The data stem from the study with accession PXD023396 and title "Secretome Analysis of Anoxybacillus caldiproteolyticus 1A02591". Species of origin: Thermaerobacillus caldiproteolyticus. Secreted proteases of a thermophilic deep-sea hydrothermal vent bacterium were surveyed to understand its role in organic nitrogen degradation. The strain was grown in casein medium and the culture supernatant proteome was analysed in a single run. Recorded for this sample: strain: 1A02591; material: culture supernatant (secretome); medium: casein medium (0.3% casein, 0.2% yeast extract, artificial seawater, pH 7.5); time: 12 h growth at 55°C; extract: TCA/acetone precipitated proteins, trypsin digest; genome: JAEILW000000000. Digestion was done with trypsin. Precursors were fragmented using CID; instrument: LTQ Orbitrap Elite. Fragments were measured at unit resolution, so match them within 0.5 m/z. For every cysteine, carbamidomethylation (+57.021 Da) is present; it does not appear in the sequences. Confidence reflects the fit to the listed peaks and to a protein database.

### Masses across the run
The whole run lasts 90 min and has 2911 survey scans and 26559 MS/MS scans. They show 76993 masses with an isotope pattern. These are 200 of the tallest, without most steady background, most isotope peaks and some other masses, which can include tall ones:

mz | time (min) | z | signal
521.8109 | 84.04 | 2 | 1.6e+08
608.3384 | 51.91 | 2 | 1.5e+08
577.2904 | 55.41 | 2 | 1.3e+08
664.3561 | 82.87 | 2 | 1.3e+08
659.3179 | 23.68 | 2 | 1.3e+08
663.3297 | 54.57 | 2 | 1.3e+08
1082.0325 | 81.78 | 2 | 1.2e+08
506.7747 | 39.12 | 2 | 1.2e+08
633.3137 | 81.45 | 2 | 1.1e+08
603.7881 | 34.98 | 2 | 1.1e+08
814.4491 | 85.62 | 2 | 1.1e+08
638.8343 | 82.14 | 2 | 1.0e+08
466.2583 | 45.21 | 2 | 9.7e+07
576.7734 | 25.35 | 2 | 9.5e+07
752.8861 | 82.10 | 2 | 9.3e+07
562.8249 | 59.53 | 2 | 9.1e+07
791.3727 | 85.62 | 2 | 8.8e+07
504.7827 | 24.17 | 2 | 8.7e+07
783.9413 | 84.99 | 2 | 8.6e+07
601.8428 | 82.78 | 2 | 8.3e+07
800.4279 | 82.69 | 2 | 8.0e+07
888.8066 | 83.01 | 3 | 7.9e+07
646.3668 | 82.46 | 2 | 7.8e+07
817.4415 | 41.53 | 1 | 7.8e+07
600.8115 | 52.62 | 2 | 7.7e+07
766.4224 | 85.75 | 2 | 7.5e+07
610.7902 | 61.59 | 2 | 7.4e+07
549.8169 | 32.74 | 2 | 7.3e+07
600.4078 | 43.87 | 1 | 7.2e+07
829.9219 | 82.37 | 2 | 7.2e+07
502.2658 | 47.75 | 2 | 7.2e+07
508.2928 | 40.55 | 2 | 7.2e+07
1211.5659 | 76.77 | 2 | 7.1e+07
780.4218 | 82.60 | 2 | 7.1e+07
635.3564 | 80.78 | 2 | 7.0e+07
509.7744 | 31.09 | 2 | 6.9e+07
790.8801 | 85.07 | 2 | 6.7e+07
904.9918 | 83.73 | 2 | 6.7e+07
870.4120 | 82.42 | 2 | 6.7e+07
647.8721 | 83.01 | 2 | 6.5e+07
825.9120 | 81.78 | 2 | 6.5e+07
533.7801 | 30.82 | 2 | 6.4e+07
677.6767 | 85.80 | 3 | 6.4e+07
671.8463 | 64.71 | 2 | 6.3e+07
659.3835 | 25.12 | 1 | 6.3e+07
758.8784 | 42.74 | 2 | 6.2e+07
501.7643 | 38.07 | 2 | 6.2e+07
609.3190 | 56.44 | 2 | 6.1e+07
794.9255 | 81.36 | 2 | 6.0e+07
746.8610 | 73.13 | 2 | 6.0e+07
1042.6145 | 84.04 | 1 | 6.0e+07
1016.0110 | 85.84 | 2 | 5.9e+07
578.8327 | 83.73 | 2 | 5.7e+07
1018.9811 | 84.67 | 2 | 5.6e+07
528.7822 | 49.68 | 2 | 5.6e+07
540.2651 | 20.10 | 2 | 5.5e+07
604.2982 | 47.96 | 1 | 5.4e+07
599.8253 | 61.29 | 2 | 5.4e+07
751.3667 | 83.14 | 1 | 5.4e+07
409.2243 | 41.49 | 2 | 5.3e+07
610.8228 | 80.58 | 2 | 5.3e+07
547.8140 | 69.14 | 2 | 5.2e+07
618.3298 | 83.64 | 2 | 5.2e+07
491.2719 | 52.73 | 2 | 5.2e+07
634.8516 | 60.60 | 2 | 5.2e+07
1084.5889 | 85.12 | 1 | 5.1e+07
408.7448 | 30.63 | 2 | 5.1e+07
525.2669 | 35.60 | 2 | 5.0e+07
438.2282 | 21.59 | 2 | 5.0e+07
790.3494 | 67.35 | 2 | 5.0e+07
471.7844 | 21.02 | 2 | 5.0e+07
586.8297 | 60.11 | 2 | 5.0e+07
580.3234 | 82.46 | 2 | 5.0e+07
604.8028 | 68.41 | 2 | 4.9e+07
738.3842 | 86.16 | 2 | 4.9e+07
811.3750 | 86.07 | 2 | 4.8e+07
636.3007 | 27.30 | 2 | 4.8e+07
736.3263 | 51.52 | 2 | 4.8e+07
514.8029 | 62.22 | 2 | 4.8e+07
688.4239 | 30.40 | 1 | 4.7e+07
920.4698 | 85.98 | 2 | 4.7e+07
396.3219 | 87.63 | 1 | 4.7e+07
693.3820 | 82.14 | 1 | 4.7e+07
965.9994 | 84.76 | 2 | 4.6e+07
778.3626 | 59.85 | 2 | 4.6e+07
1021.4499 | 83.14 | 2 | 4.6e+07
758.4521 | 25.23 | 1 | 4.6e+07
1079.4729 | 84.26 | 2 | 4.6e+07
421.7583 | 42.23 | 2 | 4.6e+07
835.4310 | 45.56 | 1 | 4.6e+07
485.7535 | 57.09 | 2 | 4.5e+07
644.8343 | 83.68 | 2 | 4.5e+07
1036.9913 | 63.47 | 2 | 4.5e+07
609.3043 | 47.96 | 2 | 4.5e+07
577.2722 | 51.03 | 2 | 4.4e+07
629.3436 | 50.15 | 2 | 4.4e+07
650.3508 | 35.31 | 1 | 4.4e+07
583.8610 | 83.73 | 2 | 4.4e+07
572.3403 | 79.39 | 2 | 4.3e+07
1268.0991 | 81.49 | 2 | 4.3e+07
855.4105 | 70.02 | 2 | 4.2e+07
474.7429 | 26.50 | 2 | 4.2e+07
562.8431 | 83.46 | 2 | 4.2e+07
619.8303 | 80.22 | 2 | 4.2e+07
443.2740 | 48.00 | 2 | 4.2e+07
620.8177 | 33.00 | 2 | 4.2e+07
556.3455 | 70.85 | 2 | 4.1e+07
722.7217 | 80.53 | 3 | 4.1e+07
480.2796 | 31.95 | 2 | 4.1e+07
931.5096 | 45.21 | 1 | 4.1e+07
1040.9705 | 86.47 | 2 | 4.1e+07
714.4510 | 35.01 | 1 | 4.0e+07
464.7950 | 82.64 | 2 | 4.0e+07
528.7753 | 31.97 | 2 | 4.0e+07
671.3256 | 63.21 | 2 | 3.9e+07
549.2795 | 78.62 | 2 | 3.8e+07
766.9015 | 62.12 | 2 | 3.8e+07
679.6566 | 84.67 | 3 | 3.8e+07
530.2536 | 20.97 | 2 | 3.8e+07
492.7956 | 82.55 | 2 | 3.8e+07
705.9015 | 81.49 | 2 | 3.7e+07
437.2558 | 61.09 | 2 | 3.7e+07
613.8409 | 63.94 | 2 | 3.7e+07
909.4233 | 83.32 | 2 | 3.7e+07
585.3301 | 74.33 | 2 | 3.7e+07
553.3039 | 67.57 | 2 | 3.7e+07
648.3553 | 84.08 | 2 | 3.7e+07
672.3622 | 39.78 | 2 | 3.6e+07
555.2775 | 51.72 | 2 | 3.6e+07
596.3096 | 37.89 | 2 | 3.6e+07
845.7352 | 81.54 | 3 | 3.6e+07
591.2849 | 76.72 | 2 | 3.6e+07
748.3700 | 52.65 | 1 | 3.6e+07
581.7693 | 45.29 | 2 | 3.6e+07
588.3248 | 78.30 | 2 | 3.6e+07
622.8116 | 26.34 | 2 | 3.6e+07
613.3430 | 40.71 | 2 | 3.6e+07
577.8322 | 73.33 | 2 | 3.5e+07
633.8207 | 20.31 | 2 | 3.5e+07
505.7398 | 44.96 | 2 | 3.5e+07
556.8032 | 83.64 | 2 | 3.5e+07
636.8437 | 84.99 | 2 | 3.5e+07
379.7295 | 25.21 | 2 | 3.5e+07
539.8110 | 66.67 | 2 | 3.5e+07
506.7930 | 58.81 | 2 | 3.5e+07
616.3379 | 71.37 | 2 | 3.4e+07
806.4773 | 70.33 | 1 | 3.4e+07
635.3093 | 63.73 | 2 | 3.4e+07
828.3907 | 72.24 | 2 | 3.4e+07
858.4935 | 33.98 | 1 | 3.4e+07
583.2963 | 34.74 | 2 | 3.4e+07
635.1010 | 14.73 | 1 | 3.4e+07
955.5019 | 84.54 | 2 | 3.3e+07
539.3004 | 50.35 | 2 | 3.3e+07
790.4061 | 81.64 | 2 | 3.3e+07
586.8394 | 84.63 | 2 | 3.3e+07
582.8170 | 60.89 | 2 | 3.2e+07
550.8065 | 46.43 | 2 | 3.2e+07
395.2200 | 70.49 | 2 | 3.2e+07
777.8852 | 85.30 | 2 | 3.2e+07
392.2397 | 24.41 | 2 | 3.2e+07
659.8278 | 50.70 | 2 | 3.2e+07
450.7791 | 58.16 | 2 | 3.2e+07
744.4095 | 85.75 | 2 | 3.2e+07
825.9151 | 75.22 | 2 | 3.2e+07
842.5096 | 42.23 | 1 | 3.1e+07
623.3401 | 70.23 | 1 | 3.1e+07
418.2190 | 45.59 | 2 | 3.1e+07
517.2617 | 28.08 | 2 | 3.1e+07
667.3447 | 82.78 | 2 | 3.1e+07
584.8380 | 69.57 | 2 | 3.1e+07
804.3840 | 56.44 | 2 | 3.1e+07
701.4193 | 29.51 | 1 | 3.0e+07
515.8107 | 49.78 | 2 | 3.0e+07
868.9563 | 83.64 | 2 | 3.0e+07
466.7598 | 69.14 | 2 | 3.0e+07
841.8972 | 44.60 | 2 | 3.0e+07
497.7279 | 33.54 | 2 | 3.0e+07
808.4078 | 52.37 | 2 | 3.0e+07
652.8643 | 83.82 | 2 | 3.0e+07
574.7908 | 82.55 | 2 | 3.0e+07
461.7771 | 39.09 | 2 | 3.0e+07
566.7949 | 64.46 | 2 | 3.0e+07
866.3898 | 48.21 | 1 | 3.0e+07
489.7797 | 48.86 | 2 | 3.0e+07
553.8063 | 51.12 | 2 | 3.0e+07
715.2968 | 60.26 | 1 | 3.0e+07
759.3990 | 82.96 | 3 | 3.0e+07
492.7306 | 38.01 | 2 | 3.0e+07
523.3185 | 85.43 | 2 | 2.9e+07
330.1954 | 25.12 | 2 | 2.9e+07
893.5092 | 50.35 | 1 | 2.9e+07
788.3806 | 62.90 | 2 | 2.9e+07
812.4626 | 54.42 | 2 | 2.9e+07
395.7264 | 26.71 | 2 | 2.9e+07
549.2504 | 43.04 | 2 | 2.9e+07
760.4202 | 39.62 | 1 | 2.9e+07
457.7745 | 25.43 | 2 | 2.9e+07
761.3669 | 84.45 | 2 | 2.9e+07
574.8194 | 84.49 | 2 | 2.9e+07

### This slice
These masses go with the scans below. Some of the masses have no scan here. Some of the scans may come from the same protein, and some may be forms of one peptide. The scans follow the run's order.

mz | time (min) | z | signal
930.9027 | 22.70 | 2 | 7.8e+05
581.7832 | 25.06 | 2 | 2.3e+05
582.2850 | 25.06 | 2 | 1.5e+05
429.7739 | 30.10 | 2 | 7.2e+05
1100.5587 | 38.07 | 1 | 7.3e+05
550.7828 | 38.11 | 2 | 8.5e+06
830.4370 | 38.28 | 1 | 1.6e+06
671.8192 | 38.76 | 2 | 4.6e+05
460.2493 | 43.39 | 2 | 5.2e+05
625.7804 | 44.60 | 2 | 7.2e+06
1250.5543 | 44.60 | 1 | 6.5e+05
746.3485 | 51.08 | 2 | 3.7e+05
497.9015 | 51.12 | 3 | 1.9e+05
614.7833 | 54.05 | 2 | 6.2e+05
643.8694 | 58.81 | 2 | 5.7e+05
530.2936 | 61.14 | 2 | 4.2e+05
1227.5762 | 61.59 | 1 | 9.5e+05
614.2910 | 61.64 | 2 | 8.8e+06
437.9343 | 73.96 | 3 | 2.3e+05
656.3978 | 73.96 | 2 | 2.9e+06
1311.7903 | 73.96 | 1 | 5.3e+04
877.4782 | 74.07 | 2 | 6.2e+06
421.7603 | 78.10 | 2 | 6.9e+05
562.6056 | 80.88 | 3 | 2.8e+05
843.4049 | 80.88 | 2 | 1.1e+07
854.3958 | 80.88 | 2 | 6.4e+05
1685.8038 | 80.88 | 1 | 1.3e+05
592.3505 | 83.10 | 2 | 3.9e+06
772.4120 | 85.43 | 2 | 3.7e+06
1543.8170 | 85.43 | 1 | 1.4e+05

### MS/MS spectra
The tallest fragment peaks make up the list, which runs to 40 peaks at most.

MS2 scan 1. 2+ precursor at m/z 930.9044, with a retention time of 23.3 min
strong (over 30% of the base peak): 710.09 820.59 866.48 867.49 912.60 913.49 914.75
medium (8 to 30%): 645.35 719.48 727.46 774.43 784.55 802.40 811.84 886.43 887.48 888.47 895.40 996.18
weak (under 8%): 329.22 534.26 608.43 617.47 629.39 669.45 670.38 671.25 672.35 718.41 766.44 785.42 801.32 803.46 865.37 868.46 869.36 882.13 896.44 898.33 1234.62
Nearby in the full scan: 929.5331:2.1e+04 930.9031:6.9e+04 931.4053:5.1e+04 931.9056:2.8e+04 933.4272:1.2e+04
Putative peptide: none found

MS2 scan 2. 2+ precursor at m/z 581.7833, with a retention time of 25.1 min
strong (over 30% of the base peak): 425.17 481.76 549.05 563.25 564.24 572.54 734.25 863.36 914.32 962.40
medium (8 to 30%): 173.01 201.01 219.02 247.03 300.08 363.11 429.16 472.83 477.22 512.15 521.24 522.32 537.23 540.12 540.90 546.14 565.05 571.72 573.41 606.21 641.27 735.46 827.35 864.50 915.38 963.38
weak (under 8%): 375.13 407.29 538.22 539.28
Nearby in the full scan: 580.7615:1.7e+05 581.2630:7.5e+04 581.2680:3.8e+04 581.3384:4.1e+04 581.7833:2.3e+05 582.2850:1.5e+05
Putative peptide: SLVEQENSEK
Match confidence: almost certain
From: Prephenate dehydrogenase (HNR31_001815, A0A7V9Z6M4, Thermaerobacillus caldiproteolyticus)
Fragment matches:
* 363.11 = y3
* 477.22 = y4
* 606.21 = y5
* 734.25 = y6
* 863.36 = y7
* 962.40 = y8
* 481.76 = y8^2
* 201.01 = b2
* 300.08 = b3
* 429.16 = b4
* 472.83 = y8-H2O^2
* 540.12 = b5-NH3
* 173.01 = a2
* 572.54 = prec-H2O^2
* 864.50 = y7 isotope
* 963.38 = y8 isotope

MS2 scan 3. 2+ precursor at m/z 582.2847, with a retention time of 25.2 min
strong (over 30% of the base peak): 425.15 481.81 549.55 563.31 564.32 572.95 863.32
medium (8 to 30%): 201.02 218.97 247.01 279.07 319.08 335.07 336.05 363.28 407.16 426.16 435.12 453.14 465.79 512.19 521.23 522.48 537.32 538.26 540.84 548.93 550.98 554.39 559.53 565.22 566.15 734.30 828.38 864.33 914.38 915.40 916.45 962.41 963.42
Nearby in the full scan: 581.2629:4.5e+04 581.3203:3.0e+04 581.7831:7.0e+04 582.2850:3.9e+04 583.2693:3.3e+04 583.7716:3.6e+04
Putative peptide: SLVEQENSEK at M+1
Match confidence: almost certain
From: Prephenate dehydrogenase (HNR31_001815, A0A7V9Z6M4, Thermaerobacillus caldiproteolyticus)
Fragment matches:
* 363.28 = y3
* 734.30 = y6
* 863.32 = y7
* 962.41 = y8
* 481.81 = y8^2
* 201.02 = b2
* 572.95 = prec-H2O^2
* 864.33 = y7 isotope
* 963.42 = y8 isotope

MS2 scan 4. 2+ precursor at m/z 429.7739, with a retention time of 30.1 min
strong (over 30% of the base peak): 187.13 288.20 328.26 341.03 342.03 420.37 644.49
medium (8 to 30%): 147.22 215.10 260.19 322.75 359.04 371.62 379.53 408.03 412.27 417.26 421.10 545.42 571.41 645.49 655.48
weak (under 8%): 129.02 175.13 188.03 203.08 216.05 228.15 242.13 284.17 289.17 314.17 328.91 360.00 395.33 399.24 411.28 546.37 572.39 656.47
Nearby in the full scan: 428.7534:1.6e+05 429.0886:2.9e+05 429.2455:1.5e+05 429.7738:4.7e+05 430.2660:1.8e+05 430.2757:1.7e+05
Putative peptide: TIVKELR
Match confidence: highly likely
From: Putative phosphoesterase HNR31_001748 (HNR31_001748, A0A7V9Z6H1, Thermaerobacillus caldiproteolyticus)
Fragment matches:
* 175.13 = y1
* 288.20 = y2
* 417.26 = y3
* 545.42 = y4
* 644.49 = y5
* 322.75 = y5^2
* 379.53 = y6^2
* 215.10 = b2
* 314.17 = b3
* 571.41 = b5
* 399.24 = y3-H2O
* 187.13 = a2
* 420.37 = prec-H2O^2
* 546.37 = y4 isotope
* 572.39 = b5 isotope
* 645.49 = y5 isotope

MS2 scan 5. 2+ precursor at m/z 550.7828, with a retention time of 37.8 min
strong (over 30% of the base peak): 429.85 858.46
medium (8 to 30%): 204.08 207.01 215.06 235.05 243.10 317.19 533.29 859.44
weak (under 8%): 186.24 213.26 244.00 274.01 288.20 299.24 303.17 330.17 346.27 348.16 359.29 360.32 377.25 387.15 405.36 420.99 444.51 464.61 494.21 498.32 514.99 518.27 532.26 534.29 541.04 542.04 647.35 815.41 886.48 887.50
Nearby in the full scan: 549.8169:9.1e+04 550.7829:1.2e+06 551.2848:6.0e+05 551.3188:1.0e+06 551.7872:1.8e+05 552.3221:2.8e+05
Putative peptide: IEPNETLER
Match confidence: highly likely
From: Putative phosphoesterase HNR31_001748 (HNR31_001748, A0A7V9Z6H1, Thermaerobacillus caldiproteolyticus)
Fragment matches:
* 518.27 = y4
* 858.46 = y7
* 429.85 = y7^2
* 243.10 = b2
* 215.06 = a2
* 859.44 = y7 isotope

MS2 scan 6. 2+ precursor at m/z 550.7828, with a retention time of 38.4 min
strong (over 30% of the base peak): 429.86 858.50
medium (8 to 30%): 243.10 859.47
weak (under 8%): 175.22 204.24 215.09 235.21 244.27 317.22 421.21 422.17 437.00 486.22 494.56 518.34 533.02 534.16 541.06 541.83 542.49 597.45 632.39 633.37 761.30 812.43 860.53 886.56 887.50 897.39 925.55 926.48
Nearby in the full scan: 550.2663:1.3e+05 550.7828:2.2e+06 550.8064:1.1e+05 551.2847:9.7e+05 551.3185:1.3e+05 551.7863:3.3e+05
Same precursor as scan 5. Recurring here: scan 5's b2, y7 and y7^2.
Putative peptide: IEPNETLER
Match confidence: almost certain
From: Putative phosphoesterase HNR31_001748 (HNR31_001748, A0A7V9Z6H1, Thermaerobacillus caldiproteolyticus)
Fragment matches:
* 858.50 = y7
* 429.86 = y7^2
* 494.56 = y8^2
* 243.10 = b2
* 926.48 = b8
* 215.09 = a2
* 541.83 = prec-H2O^2
* 859.47 = y7 isotope

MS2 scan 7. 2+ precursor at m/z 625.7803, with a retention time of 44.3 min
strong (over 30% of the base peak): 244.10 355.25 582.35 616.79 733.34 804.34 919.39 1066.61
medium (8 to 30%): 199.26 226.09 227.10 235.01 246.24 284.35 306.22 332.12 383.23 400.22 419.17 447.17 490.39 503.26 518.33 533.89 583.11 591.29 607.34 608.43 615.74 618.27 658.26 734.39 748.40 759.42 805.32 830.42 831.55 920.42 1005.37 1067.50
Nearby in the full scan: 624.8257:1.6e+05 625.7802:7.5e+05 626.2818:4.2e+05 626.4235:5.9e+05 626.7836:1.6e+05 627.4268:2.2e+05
Putative peptide: SPFDADDQEVK
Match confidence: almost certain
From: Putative phosphoesterase HNR31_001748 (HNR31_001748, A0A7V9Z6H1, Thermaerobacillus caldiproteolyticus)
Fragment matches:
* 246.24 = y2
* 503.26 = y4
* 618.27 = y5
* 733.34 = y6
* 804.34 = y7
* 919.39 = y8
* 1066.61 = y9
* 533.89 = y9^2
* 582.35 = y10^2
* 332.12 = b3
* 447.17 = b4
* 518.33 = b5
* 748.40 = b7
* 1005.37 = b9
* 419.17 = a4
* 616.79 = prec-H2O^2
* 734.39 = y6 isotope
* 805.32 = y7 isotope
* 920.42 = y8 isotope
* 1067.50 = y9 isotope

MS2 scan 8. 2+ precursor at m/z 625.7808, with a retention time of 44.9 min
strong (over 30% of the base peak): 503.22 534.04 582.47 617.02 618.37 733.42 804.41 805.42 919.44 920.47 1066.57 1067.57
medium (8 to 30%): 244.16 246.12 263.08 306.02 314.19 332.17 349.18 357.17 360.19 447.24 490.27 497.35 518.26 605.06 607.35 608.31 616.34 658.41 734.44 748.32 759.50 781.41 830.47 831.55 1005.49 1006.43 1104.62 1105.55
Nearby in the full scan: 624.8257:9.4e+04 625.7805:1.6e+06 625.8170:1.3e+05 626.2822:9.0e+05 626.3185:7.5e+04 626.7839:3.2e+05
Same precursor as scan 7. Recurring here: that scan's y4, y5, y6, y7, y8, y9, y9^2 and y10^2.
Putative peptide: SPFDADDQEVK
Match confidence: almost certain
From: Putative phosphoesterase HNR31_001748 (HNR31_001748, A0A7V9Z6H1, Thermaerobacillus caldiproteolyticus)
Fragment matches:
* 246.12 = y2
* 503.22 = y4
* 618.37 = y5
* 733.42 = y6
* 804.41 = y7
* 919.44 = y8
* 1066.57 = y9
* 534.04 = y9^2
* 582.47 = y10^2
* 332.17 = b3
* 447.24 = b4
* 518.26 = b5
* 748.32 = b7
* 1005.49 = b9
* 1104.62 = b10
* 357.17 = y3-H2O
* 314.19 = b3-H2O
* 490.27 = a5
* 617.02 = prec-H2O^2
* 734.44 = y6 isotope
* 805.42 = y7 isotope
* 920.47 = y8 isotope
* 1006.43 = b9 isotope
* 1067.57 = y9 isotope
* 1105.55 = b10 isotope

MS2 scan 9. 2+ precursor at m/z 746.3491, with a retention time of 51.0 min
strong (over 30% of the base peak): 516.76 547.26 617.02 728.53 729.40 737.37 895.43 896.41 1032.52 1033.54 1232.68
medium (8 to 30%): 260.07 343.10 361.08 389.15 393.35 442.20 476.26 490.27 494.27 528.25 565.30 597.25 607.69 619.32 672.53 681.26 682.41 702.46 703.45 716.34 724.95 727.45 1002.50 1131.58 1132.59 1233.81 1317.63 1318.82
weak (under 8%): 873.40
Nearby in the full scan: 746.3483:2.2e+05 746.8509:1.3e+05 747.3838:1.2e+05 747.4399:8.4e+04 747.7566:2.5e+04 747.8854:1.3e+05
Putative peptide: MQTVHFEETVDR
Match confidence: almost certain
From: Putative phosphoesterase HNR31_001748 (HNR31_001748, A0A7V9Z6H1, Thermaerobacillus caldiproteolyticus)
Fragment matches:
* 389.15 = y3
* 490.27 = y4
* 619.32 = y5
* 895.43 = y7
* 1032.52 = y8
* 516.76 = y8^2
* 1131.58 = y9
* 1232.68 = y10
* 617.02 = y10^2
* 260.07 = b2
* 361.08 = b3
* 597.25 = b5
* 873.40 = b7
* 1002.50 = b8
* 1317.63 = b11
* 343.10 = b3-H2O
* 442.20 = b4-H2O
* 716.34 = a6
* 737.37 = prec-H2O^2
* 896.41 = y7 isotope
* 1033.54 = y8 isotope
* 1132.59 = y9 isotope
* 1233.81 = y10 isotope
* 1318.82 = b11 isotope

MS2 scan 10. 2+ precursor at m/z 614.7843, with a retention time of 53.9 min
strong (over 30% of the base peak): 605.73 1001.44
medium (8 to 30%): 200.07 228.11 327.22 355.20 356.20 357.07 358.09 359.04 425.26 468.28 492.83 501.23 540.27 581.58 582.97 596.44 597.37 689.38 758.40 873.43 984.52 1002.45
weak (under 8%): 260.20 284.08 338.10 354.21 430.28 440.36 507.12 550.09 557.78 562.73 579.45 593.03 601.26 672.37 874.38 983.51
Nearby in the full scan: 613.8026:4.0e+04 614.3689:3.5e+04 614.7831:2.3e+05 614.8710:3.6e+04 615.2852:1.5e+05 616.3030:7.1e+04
Putative peptide: NIQDFAN[Deamidated]SYR
Match confidence: almost certain
From: Putative phosphoesterase HNR31_001748 (HNR31_001748, A0A7V9Z6H1, Thermaerobacillus caldiproteolyticus)
Fragment matches:
* 425.26 = y3
* 540.27 = y4
* 758.40 = y6
* 873.43 = y7
* 1001.44 = y8
* 501.23 = y8^2
* 557.78 = y9^2
* 228.11 = b2
* 356.20 = b3
* 689.38 = b6
* 983.51 = y8-H2O
* 984.52 = y8-NH3
* 601.26 = b5-NH3
* 672.37 = b6-NH3
* 200.07 = a2
* 605.73 = prec-H2O^2
* 1002.45 = y8 isotope

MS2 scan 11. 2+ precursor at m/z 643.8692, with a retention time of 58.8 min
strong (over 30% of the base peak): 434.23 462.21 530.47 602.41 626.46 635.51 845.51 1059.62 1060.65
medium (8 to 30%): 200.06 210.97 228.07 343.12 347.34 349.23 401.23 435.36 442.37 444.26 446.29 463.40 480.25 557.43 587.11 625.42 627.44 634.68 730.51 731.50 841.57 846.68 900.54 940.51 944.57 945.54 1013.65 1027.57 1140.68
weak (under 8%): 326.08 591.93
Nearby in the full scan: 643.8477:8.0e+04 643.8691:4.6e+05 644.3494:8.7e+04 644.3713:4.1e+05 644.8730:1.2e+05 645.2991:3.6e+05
Putative peptide: NLDVDKGVVSIK
Match confidence: almost certain
From: Sporulation protein YabP (HNR31_003532, A0A7W0C154, Thermaerobacillus caldiproteolyticus)
Fragment matches:
* 347.34 = y3
* 446.29 = y4
* 602.41 = y6
* 730.51 = y7
* 845.51 = y8
* 944.57 = y9
* 1059.62 = y10
* 530.47 = y10^2
* 587.11 = y11^2
* 228.07 = b2
* 343.12 = b3
* 442.37 = b4
* 841.57 = b8
* 940.51 = b9
* 1027.57 = b10
* 1140.68 = b11
* 326.08 = b3-NH3
* 200.06 = a2
* 634.68 = prec-H2O^2
* 731.50 = y7 isotope
* 846.68 = y8 isotope
* 945.54 = y9 isotope
* 1060.65 = y10 isotope

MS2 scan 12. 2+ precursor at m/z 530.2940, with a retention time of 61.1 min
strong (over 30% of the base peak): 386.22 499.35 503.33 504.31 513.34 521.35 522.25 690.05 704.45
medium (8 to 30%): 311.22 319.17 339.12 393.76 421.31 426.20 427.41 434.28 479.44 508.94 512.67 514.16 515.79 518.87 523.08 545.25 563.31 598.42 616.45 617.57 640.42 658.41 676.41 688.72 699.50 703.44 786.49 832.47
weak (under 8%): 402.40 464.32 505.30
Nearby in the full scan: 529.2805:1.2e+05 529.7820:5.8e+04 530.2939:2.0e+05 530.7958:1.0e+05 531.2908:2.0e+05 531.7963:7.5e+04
Putative peptide: ENISITNIR
Match confidence: almost certain
From: Prephenate dehydrogenase (HNR31_001815, A0A7V9Z6M4, Thermaerobacillus caldiproteolyticus)
Fragment matches:
* 402.40 = y3
* 503.33 = y4
* 616.45 = y5
* 703.44 = y6
* 658.41 = b6
* 598.42 = y5-H2O
* 339.12 = b3-H2O
* 426.20 = b4-H2O
* 640.42 = b6-H2O
* 521.35 = prec-H2O^2
* 522.25 = prec-NH3^2

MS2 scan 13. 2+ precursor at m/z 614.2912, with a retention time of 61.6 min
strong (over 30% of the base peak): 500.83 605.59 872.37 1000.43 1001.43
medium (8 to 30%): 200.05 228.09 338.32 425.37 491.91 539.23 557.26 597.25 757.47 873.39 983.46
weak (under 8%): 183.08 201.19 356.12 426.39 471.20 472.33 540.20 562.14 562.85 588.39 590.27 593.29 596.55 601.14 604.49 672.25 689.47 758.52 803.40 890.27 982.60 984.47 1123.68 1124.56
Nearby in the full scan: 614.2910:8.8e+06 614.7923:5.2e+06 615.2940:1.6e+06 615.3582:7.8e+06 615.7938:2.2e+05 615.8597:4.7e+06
Compared with scan 10, this peptide measures about 0.99 Da lighter. Shared peaks include that scan's b2, b3, b6, y3 and y8^2.
Putative peptide: NIQDFANSYR
Match confidence: almost certain
From: Putative phosphoesterase HNR31_001748 (HNR31_001748, A0A7V9Z6H1, Thermaerobacillus caldiproteolyticus)
Fragment matches:
* 425.37 = y3
* 539.23 = y4
* 757.47 = y6
* 872.37 = y7
* 1000.43 = y8
* 500.83 = y8^2
* 557.26 = y9^2
* 228.09 = b2
* 356.12 = b3
* 471.20 = b4
* 689.47 = b6
* 803.40 = b7
* 890.27 = b8
* 593.29 = y5-NH3
* 983.46 = y8-NH3
* 491.91 = y8-H2O^2
* 672.25 = b6-NH3
* 200.05 = a2
* 590.27 = a5
* 338.32 = y2 or b3-H2O
* 605.59 = prec-H2O^2
* 426.39 = y3 isotope
* 472.33 = b4 isotope
* 540.20 = y4 isotope
* 758.52 = y6 isotope
* 984.47 = y8-NH3 isotope
* 1001.43 = y8 isotope

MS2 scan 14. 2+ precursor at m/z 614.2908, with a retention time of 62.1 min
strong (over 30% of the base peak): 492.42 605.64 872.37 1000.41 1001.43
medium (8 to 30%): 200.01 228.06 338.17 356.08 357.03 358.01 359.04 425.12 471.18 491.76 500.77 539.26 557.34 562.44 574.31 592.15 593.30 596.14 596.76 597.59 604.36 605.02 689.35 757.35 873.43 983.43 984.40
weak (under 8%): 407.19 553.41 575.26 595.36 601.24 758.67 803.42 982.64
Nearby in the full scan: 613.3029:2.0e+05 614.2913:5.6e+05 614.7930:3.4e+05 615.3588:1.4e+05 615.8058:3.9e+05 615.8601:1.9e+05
The same precursor as scan 13. The peaks in common include that scan's b7, y3, y4, y6, y7, y8, y8^2 and y9^2.
Putative peptide: NIQDFANSYR
Match confidence: almost certain
From: Putative phosphoesterase HNR31_001748 (HNR31_001748, A0A7V9Z6H1, Thermaerobacillus caldiproteolyticus)
Fragment matches:
* 425.12 = y3
* 539.26 = y4
* 757.35 = y6
* 872.37 = y7
* 1000.41 = y8
* 500.77 = y8^2
* 557.34 = y9^2
* 228.06 = b2
* 356.08 = b3
* 471.18 = b4
* 689.35 = b6
* 803.42 = b7
* 407.19 = y3-H2O
* 593.30 = y5-NH3
* 983.43 = y8-NH3
* 601.24 = b5-NH3
* 200.01 = a2
* 338.17 = y2 or b3-H2O
* 605.64 = prec-H2O^2
* 873.43 = y7 isotope
* 1001.43 = y8 isotope

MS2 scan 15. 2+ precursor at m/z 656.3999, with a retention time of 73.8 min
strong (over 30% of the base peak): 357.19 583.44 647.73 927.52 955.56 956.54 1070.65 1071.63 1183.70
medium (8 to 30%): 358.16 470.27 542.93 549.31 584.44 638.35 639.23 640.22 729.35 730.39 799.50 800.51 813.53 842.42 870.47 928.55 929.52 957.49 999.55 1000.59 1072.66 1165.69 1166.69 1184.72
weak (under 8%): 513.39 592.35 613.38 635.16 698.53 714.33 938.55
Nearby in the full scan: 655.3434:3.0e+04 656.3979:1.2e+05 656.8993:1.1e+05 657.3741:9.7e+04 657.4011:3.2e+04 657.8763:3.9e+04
Putative peptide: KIAAETDLIPLK
Match confidence: almost certain
From: Putative phosphoesterase HNR31_001748 (HNR31_001748, A0A7V9Z6H1, Thermaerobacillus caldiproteolyticus)
Fragment matches:
* 357.19 = y3
* 470.27 = y4
* 583.44 = y5
* 698.53 = y6
* 799.50 = y7
* 928.55 = y8
* 999.55 = y9
* 1070.65 = y10
* 1183.70 = y11
* 592.35 = y11^2
* 513.39 = b5
* 729.35 = b7
* 842.42 = b8
* 955.56 = b9
* 1165.69 = b11
* 938.55 = b9-NH3
* 647.73 = prec-H2O^2
* 358.16 = y3 isotope
* 584.44 = y5 isotope
* 730.39 = b7 isotope
* 800.51 = y7 isotope
* 929.52 = y8 isotope
* 956.54 = b9 isotope
* 1000.59 = y9 isotope
* 1071.63 = y10 isotope
* 1184.72 = y11 isotope

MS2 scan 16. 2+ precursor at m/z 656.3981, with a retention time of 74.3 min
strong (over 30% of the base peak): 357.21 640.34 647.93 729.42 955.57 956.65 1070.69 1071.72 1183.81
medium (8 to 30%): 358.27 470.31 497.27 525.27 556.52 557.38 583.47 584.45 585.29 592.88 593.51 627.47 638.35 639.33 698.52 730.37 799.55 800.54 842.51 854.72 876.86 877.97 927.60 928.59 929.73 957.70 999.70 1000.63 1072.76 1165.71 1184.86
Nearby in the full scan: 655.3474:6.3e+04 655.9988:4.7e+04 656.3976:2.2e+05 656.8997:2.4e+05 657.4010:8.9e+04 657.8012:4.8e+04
The same precursor as scan 15. Shared peaks include scan 15's y4, y5, y6, y7, y8, y9, y10 and y11.
Putative peptide: KIAAETDLIPLK
Match confidence: almost certain
From: Putative phosphoesterase HNR31_001748 (HNR31_001748, A0A7V9Z6H1, Thermaerobacillus caldiproteolyticus)
Fragment matches:
* 357.21 = y3
* 470.31 = y4
* 583.47 = y5
* 698.52 = y6
* 799.55 = y7
* 928.59 = y8
* 999.70 = y9
* 1070.69 = y10
* 1183.81 = y11
* 729.42 = b7
* 842.51 = b8
* 955.57 = b9
* 1165.71 = b11
* 927.60 = a9
* 358.27 = y3 isotope
* 584.45 = y5 isotope
* 730.37 = b7 isotope
* 800.54 = y7 isotope
* 929.73 = y8 isotope
* 956.65 = b9 isotope
* 1000.63 = y9 isotope
* 1071.72 = y10 isotope
* 1184.86 = y11 isotope

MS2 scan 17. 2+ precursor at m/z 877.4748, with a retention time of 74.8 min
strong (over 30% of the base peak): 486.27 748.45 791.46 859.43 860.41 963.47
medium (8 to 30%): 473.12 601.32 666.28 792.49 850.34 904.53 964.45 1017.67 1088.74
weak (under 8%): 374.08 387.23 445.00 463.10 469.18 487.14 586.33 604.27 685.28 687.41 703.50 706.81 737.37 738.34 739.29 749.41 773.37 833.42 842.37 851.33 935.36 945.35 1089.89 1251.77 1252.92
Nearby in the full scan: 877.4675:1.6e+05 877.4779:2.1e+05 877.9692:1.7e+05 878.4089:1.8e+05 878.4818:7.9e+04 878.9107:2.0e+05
Putative peptide: YDSHYALIPPHVTLK
Match confidence: highly likely
From: Putative phosphoesterase HNR31_001748 (HNR31_001748, A0A7V9Z6H1, Thermaerobacillus caldiproteolyticus)
Fragment matches:
* 791.46 = y7
* 904.53 = y8
* 1017.67 = y9
* 1088.74 = y10
* 1251.77 = y11
* 666.28 = b5
* 737.37 = b6
* 850.34 = b7
* 963.47 = b8
* 387.23 = y7-H2O^2
* 792.49 = y7 isotope
* 851.33 = b7 isotope
* 964.45 = b8 isotope
* 1089.89 = y10 isotope
* 1252.92 = y11 isotope

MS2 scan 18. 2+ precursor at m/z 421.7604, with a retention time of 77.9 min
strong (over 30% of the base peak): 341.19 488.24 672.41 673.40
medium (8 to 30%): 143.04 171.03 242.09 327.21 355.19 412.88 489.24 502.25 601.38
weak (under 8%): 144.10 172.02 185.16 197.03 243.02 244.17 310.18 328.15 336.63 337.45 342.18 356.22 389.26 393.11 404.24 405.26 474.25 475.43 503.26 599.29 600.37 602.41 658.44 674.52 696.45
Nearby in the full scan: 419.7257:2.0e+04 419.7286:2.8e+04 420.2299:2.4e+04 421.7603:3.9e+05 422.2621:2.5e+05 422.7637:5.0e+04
Putative peptide: GIALFPPK
Match confidence: almost certain
From: Putative phosphoesterase HNR31_001748 (HNR31_001748, A0A7V9Z6H1, Thermaerobacillus caldiproteolyticus)
Fragment matches:
* 244.17 = y2
* 341.19 = y3
* 488.24 = y4
* 601.38 = y5
* 672.41 = y6
* 336.63 = y6^2
* 171.03 = b2
* 242.09 = b3
* 355.19 = b4
* 502.25 = b5
* 599.29 = b6
* 143.04 = a2
* 327.21 = a4
* 474.25 = a5
* 412.88 = prec-H2O^2
* 356.22 = b4 isotope
* 489.24 = y4 isotope
* 503.26 = b5 isotope
* 602.41 = y5 isotope
* 673.40 = y6 isotope

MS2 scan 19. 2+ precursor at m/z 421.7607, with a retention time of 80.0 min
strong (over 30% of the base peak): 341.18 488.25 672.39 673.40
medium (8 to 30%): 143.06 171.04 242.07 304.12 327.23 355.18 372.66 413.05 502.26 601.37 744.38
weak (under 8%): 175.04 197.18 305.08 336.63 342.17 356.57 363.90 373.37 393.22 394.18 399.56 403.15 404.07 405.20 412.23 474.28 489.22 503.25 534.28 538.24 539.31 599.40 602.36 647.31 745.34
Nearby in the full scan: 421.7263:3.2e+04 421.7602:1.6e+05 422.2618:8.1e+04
Same precursor as scan 18, but 2 min later. Shared peaks include that scan's b4, b5, b6, y3, y4, y5, y6 and y6^2.
Putative peptide: GIALFPPK
Match confidence: almost certain
From: Putative phosphoesterase HNR31_001748 (HNR31_001748, A0A7V9Z6H1, Thermaerobacillus caldiproteolyticus)
Fragment matches:
* 341.18 = y3
* 488.25 = y4
* 601.37 = y5
* 672.39 = y6
* 336.63 = y6^2
* 393.22 = y7^2
* 171.04 = b2
* 242.07 = b3
* 355.18 = b4
* 502.26 = b5
* 599.40 = b6
* 143.06 = a2
* 327.23 = a4
* 474.28 = a5
* 413.05 = prec-H2O^2
* 489.22 = y4 isotope
* 503.25 = b5 isotope
* 602.36 = y5 isotope
* 673.40 = y6 isotope

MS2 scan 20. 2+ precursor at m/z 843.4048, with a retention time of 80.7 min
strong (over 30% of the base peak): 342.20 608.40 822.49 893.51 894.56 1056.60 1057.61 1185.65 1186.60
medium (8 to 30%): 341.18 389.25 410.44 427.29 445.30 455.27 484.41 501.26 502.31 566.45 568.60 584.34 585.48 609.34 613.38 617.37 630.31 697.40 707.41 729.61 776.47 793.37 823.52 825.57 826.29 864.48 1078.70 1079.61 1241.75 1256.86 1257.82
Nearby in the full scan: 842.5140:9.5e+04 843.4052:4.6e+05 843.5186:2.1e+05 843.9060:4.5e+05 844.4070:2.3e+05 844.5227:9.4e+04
Putative peptide: DLSNAEYADVYGQLK
Match confidence: almost certain
From: Putative phosphoesterase HNR31_001748 (HNR31_001748, A0A7V9Z6H1, Thermaerobacillus caldiproteolyticus)
Fragment matches:
* 445.30 = y4
* 608.40 = y5
* 707.41 = y6
* 822.49 = y7
* 893.51 = y8
* 1056.60 = y9
* 1185.65 = y10
* 729.61 = y13^2
* 501.26 = b5
* 630.31 = b6
* 793.37 = b7
* 864.48 = b8
* 427.29 = y4-H2O
* 484.41 = b5-NH3
* 613.38 = b6-NH3
* 609.34 = y5 isotope
* 823.52 = y7 isotope
* 894.56 = y8 isotope
* 1057.61 = y9 isotope
* 1186.60 = y10 isotope

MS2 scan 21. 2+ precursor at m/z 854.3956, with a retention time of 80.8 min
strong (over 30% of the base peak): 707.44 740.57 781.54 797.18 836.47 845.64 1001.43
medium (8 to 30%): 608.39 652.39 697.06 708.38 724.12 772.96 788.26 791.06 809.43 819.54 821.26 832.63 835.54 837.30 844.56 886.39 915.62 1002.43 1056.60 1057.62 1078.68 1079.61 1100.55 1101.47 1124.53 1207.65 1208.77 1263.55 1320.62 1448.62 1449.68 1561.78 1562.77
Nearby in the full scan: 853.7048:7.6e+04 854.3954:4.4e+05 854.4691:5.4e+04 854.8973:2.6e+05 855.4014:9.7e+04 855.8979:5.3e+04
Relative to scan 20, the neutral mass is about 21.98 Da heavier. Recurring here: scan 20's y5 and y6. Moved by the same mass, divided by the ion's charge: scan 20's y7 to 844.56, y8 to 915.62, y9 to 1078.68, y10 to 1207.65, y13^2 to 740.57.
Putative peptide: DLSNAEYADVYGQLK plus a sodium ion in place of a proton (+21.982 Da), site not determined
Match confidence: highly likely
From: Putative phosphoesterase HNR31_001748 (HNR31_001748, A0A7V9Z6H1, Thermaerobacillus caldiproteolyticus)
Fragment matches:
* 608.39 = y5
* 707.44 = y6
* 844.56 = y7
* 915.62 = y8
* 1078.68 = y9
* 1207.65 = y10
* 697.06 = y12^2
* 740.57 = y13^2
* 797.18 = y14^2
* 1001.43 = b9
* 1100.55 = b10
* 1263.55 = b11
* 1320.62 = b12
* 1448.62 = b13
* 1561.78 = b14
* 845.64 = prec-H2O^2
* 708.38 = y6 isotope
* 1002.43 = b9 isotope
* 1079.61 = y9 isotope
* 1208.77 = y10 isotope
* 1449.68 = b13 isotope
* 1562.77 = b14 isotope

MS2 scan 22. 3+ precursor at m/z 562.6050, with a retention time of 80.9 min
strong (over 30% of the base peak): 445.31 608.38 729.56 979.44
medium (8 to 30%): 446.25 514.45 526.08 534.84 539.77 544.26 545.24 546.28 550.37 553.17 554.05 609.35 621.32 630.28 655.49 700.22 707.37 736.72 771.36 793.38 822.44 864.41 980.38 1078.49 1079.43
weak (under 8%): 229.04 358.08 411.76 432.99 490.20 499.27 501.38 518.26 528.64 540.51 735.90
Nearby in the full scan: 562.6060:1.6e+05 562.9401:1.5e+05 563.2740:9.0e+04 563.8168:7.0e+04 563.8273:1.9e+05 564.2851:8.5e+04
The same neutral mass as scan 20, in a different charge state and at about the same time. The peaks in common include that scan's b6, b7, b8, y4, y5, y6, y7 and y13^2.
Putative peptide: DLSNAEYADVYGQLK
Match confidence: almost certain
From: Putative phosphoesterase HNR31_001748 (HNR31_001748, A0A7V9Z6H1, Thermaerobacillus caldiproteolyticus)
Fragment matches:
* 445.31 = y4
* 608.38 = y5
* 707.37 = y6
* 822.44 = y7
* 411.76 = y7^2
* 528.64 = y9^2
* 729.56 = y13^2
* 229.04 = b2
* 501.38 = b5
* 630.28 = b6
* 793.38 = b7
* 864.41 = b8
* 432.99 = b8^2
* 979.44 = b9
* 490.20 = b9^2
* 1078.49 = b10
* 539.77 = b10^2
* 621.32 = b11^2
* 446.25 = y4 isotope
* 609.35 = y5 isotope
* 980.38 = b9 isotope
* 1079.43 = b10 isotope

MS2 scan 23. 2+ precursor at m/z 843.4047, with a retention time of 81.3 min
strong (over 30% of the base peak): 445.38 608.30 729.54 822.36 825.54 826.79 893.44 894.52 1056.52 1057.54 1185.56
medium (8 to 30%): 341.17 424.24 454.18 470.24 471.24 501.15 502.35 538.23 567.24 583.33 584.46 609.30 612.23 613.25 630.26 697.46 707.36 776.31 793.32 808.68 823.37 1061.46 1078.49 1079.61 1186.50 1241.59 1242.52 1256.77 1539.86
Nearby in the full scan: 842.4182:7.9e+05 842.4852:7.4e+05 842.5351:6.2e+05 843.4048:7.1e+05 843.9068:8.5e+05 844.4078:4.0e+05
The same precursor as scan 20. Shared peaks include scan 20's y4, y5, y6, y7, y8, y9, y10 and y13^2.
Putative peptide: DLSNAEYADVYGQLK
Match confidence: almost certain
From: Putative phosphoesterase HNR31_001748 (HNR31_001748, A0A7V9Z6H1, Thermaerobacillus caldiproteolyticus)
Fragment matches:
* 445.38 = y4
* 608.30 = y5
* 707.36 = y6
* 822.36 = y7
* 893.44 = y8
* 1056.52 = y9
* 1185.56 = y10
* 1256.77 = y11
* 729.54 = y13^2
* 501.15 = b5
* 630.26 = b6
* 793.32 = b7
* 1078.49 = b10
* 1241.59 = b11
* 584.46 = y10-H2O^2
* 612.23 = b6-H2O
* 613.25 = b6-NH3
* 776.31 = b7-NH3
* 1061.46 = b10-NH3
* 609.30 = y5 isotope
* 823.37 = y7 isotope
* 894.52 = y8 isotope
* 1057.54 = y9 isotope
* 1186.50 = y10 isotope
* 1242.52 = b11 isotope

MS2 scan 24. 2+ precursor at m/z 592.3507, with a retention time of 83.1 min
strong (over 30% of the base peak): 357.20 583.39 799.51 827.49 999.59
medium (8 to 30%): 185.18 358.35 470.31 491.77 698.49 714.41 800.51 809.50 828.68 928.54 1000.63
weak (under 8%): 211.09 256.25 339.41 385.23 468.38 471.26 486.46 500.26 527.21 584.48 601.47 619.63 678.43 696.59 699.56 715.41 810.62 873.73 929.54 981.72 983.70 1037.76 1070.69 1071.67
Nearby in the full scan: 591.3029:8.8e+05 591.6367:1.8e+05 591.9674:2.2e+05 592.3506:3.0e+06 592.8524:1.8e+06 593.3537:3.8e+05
Relative to scan 16, this peptide measures about 128.09 Da lighter. Shared peaks include scan 16's y3, y4, y6, y7, y8, y9 and y10. Moved by the same mass: that scan's b8 to 714.41 (b7 here), b9 to 827.49 (b8 here), b11 to 1037.76 (b10 here).
Putative peptide: IAAETDLIPLK
Match confidence: almost certain
From: Putative phosphoesterase HNR31_001748 (HNR31_001748, A0A7V9Z6H1, Thermaerobacillus caldiproteolyticus)
Fragment matches:
* 357.20 = y3
* 470.31 = y4
* 698.49 = y6
* 799.51 = y7
* 928.54 = y8
* 999.59 = y9
* 500.26 = y9^2
* 1070.69 = y10
* 185.18 = b2
* 256.25 = b3
* 385.23 = b4
* 714.41 = b7
* 827.49 = b8
* 1037.76 = b10
* 339.41 = y3-H2O
* 981.72 = y9-H2O
* 468.38 = b5-H2O
* 809.50 = b8-H2O
* 491.77 = y9-H2O^2 or y9-NH3^2
* 358.35 = y3 isotope
* 471.26 = y4 isotope
* 699.56 = y6 isotope
* 715.41 = b7 isotope
* 800.51 = y7 isotope
* 810.62 = b8-H2O isotope
* 828.68 = b8 isotope
* 929.54 = y8 isotope
* 1000.63 = y9 isotope
* 1071.67 = y10 isotope

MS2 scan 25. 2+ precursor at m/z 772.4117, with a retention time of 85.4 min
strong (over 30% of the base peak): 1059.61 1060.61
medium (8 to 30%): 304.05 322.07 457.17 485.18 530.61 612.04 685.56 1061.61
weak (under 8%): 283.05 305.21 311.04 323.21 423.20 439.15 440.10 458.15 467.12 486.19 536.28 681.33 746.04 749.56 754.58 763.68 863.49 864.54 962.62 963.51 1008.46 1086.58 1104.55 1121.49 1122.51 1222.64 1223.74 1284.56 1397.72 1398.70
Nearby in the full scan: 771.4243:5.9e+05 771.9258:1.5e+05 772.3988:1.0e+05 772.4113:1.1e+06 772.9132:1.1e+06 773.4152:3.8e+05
Putative peptide: SSFYPVNNVIYLK
Match confidence: almost certain
From: Putative phosphoesterase HNR31_001748 (HNR31_001748, A0A7V9Z6H1, Thermaerobacillus caldiproteolyticus)
Fragment matches:
* 423.20 = y3
* 536.28 = y4
* 749.56 = y6
* 863.49 = y7
* 962.62 = y8
* 1059.61 = y9
* 530.61 = y9^2
* 1222.64 = y10
* 612.04 = y10^2
* 685.56 = y11^2
* 322.07 = b3
* 485.18 = b4
* 681.33 = b6
* 1008.46 = b9
* 1121.49 = b10
* 1284.56 = b11
* 1397.72 = b12
* 304.05 = b3-H2O
* 467.12 = b4-H2O
* 1104.55 = b10-NH3
* 457.17 = a4
* 486.19 = b4 isotope
* 1060.61 = y9 isotope
* 1122.51 = b10 isotope
* 1223.74 = y10 isotope
* 1398.70 = b12 isotope

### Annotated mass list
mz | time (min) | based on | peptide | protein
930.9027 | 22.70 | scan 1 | no label | -
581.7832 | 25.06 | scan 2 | SLVEQENSEK | Prephenate dehydrogenase (A0A7V9Z6M4)
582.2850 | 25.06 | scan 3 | SLVEQENSEK at M+1 | Prephenate dehydrogenase (A0A7V9Z6M4)
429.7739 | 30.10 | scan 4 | TIVKELR | Putative phosphoesterase HNR31_001748 (A0A7V9Z6H1)
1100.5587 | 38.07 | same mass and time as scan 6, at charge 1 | IEPNETLER | Putative phosphoesterase HNR31_001748 (A0A7V9Z6H1)
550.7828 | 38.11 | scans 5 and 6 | IEPNETLER | Putative phosphoesterase HNR31_001748 (A0A7V9Z6H1)
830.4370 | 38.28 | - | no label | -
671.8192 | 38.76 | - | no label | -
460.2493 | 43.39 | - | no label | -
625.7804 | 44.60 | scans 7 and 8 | SPFDADDQEVK | Putative phosphoesterase HNR31_001748 (A0A7V9Z6H1)
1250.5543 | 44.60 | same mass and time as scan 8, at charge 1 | SPFDADDQEVK | Putative phosphoesterase HNR31_001748 (A0A7V9Z6H1)
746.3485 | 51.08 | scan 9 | MQTVHFEETVDR | Putative phosphoesterase HNR31_001748 (A0A7V9Z6H1)
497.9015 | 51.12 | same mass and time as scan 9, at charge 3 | MQTVHFEETVDR | Putative phosphoesterase HNR31_001748 (A0A7V9Z6H1)
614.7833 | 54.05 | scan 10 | NIQDFAN[Deamidated]SYR | Putative phosphoesterase HNR31_001748 (A0A7V9Z6H1)
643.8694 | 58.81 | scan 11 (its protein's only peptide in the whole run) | NLDVDKGVVSIK | Sporulation protein YabP (A0A7W0C154) (rests on one peptide)
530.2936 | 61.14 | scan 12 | ENISITNIR | Prephenate dehydrogenase (A0A7V9Z6M4)
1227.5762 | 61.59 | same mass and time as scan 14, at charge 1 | NIQDFANSYR | Putative phosphoesterase HNR31_001748 (A0A7V9Z6H1)
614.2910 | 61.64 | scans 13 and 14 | NIQDFANSYR | Putative phosphoesterase HNR31_001748 (A0A7V9Z6H1)
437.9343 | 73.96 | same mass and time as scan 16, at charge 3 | KIAAETDLIPLK | Putative phosphoesterase HNR31_001748 (A0A7V9Z6H1)
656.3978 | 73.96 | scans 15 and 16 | KIAAETDLIPLK | Putative phosphoesterase HNR31_001748 (A0A7V9Z6H1)
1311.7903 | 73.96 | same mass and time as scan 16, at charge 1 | KIAAETDLIPLK | Putative phosphoesterase HNR31_001748 (A0A7V9Z6H1)
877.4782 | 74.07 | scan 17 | YDSHYALIPPHVTLK | Putative phosphoesterase HNR31_001748 (A0A7V9Z6H1)
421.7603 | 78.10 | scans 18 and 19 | GIALFPPK | Putative phosphoesterase HNR31_001748 (A0A7V9Z6H1)
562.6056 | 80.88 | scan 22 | DLSNAEYADVYGQLK | Putative phosphoesterase HNR31_001748 (A0A7V9Z6H1)
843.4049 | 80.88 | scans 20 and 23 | DLSNAEYADVYGQLK | Putative phosphoesterase HNR31_001748 (A0A7V9Z6H1)
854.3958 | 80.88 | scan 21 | DLSNAEYADVYGQLK plus a sodium ion in place of a proton (+21.982 Da), site not determined | Putative phosphoesterase HNR31_001748 (A0A7V9Z6H1)
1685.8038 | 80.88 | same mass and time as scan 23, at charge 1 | DLSNAEYADVYGQLK | Putative phosphoesterase HNR31_001748 (A0A7V9Z6H1)
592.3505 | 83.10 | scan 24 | IAAETDLIPLK | Putative phosphoesterase HNR31_001748 (A0A7V9Z6H1)
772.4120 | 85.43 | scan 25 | SSFYPVNNVIYLK | Putative phosphoesterase HNR31_001748 (A0A7V9Z6H1)
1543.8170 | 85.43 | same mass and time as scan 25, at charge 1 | SSFYPVNNVIYLK | Putative phosphoesterase HNR31_001748 (A0A7V9Z6H1)

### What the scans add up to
- Scans 2, 3 and 12: 2 peptides of Prephenate dehydrogenase (HNR31_001815, A0A7V9Z6M4, Thermaerobacillus caldiproteolyticus). These scans cover residues 260-269 and 319-327 of its 367 residues.
- Scans 4, 5, 6, 7, 8, 9, 10, 13, 14, 15, 16, 17, 18, 19, 20, 21, 22, 23, 24 and 25: 11 peptides of Putative phosphoesterase HNR31_001748 (HNR31_001748, A0A7V9Z6H1, Thermaerobacillus caldiproteolyticus). These scans cover residues 4-21, 24-68, 73-94 and 121-147 of its 172 residues.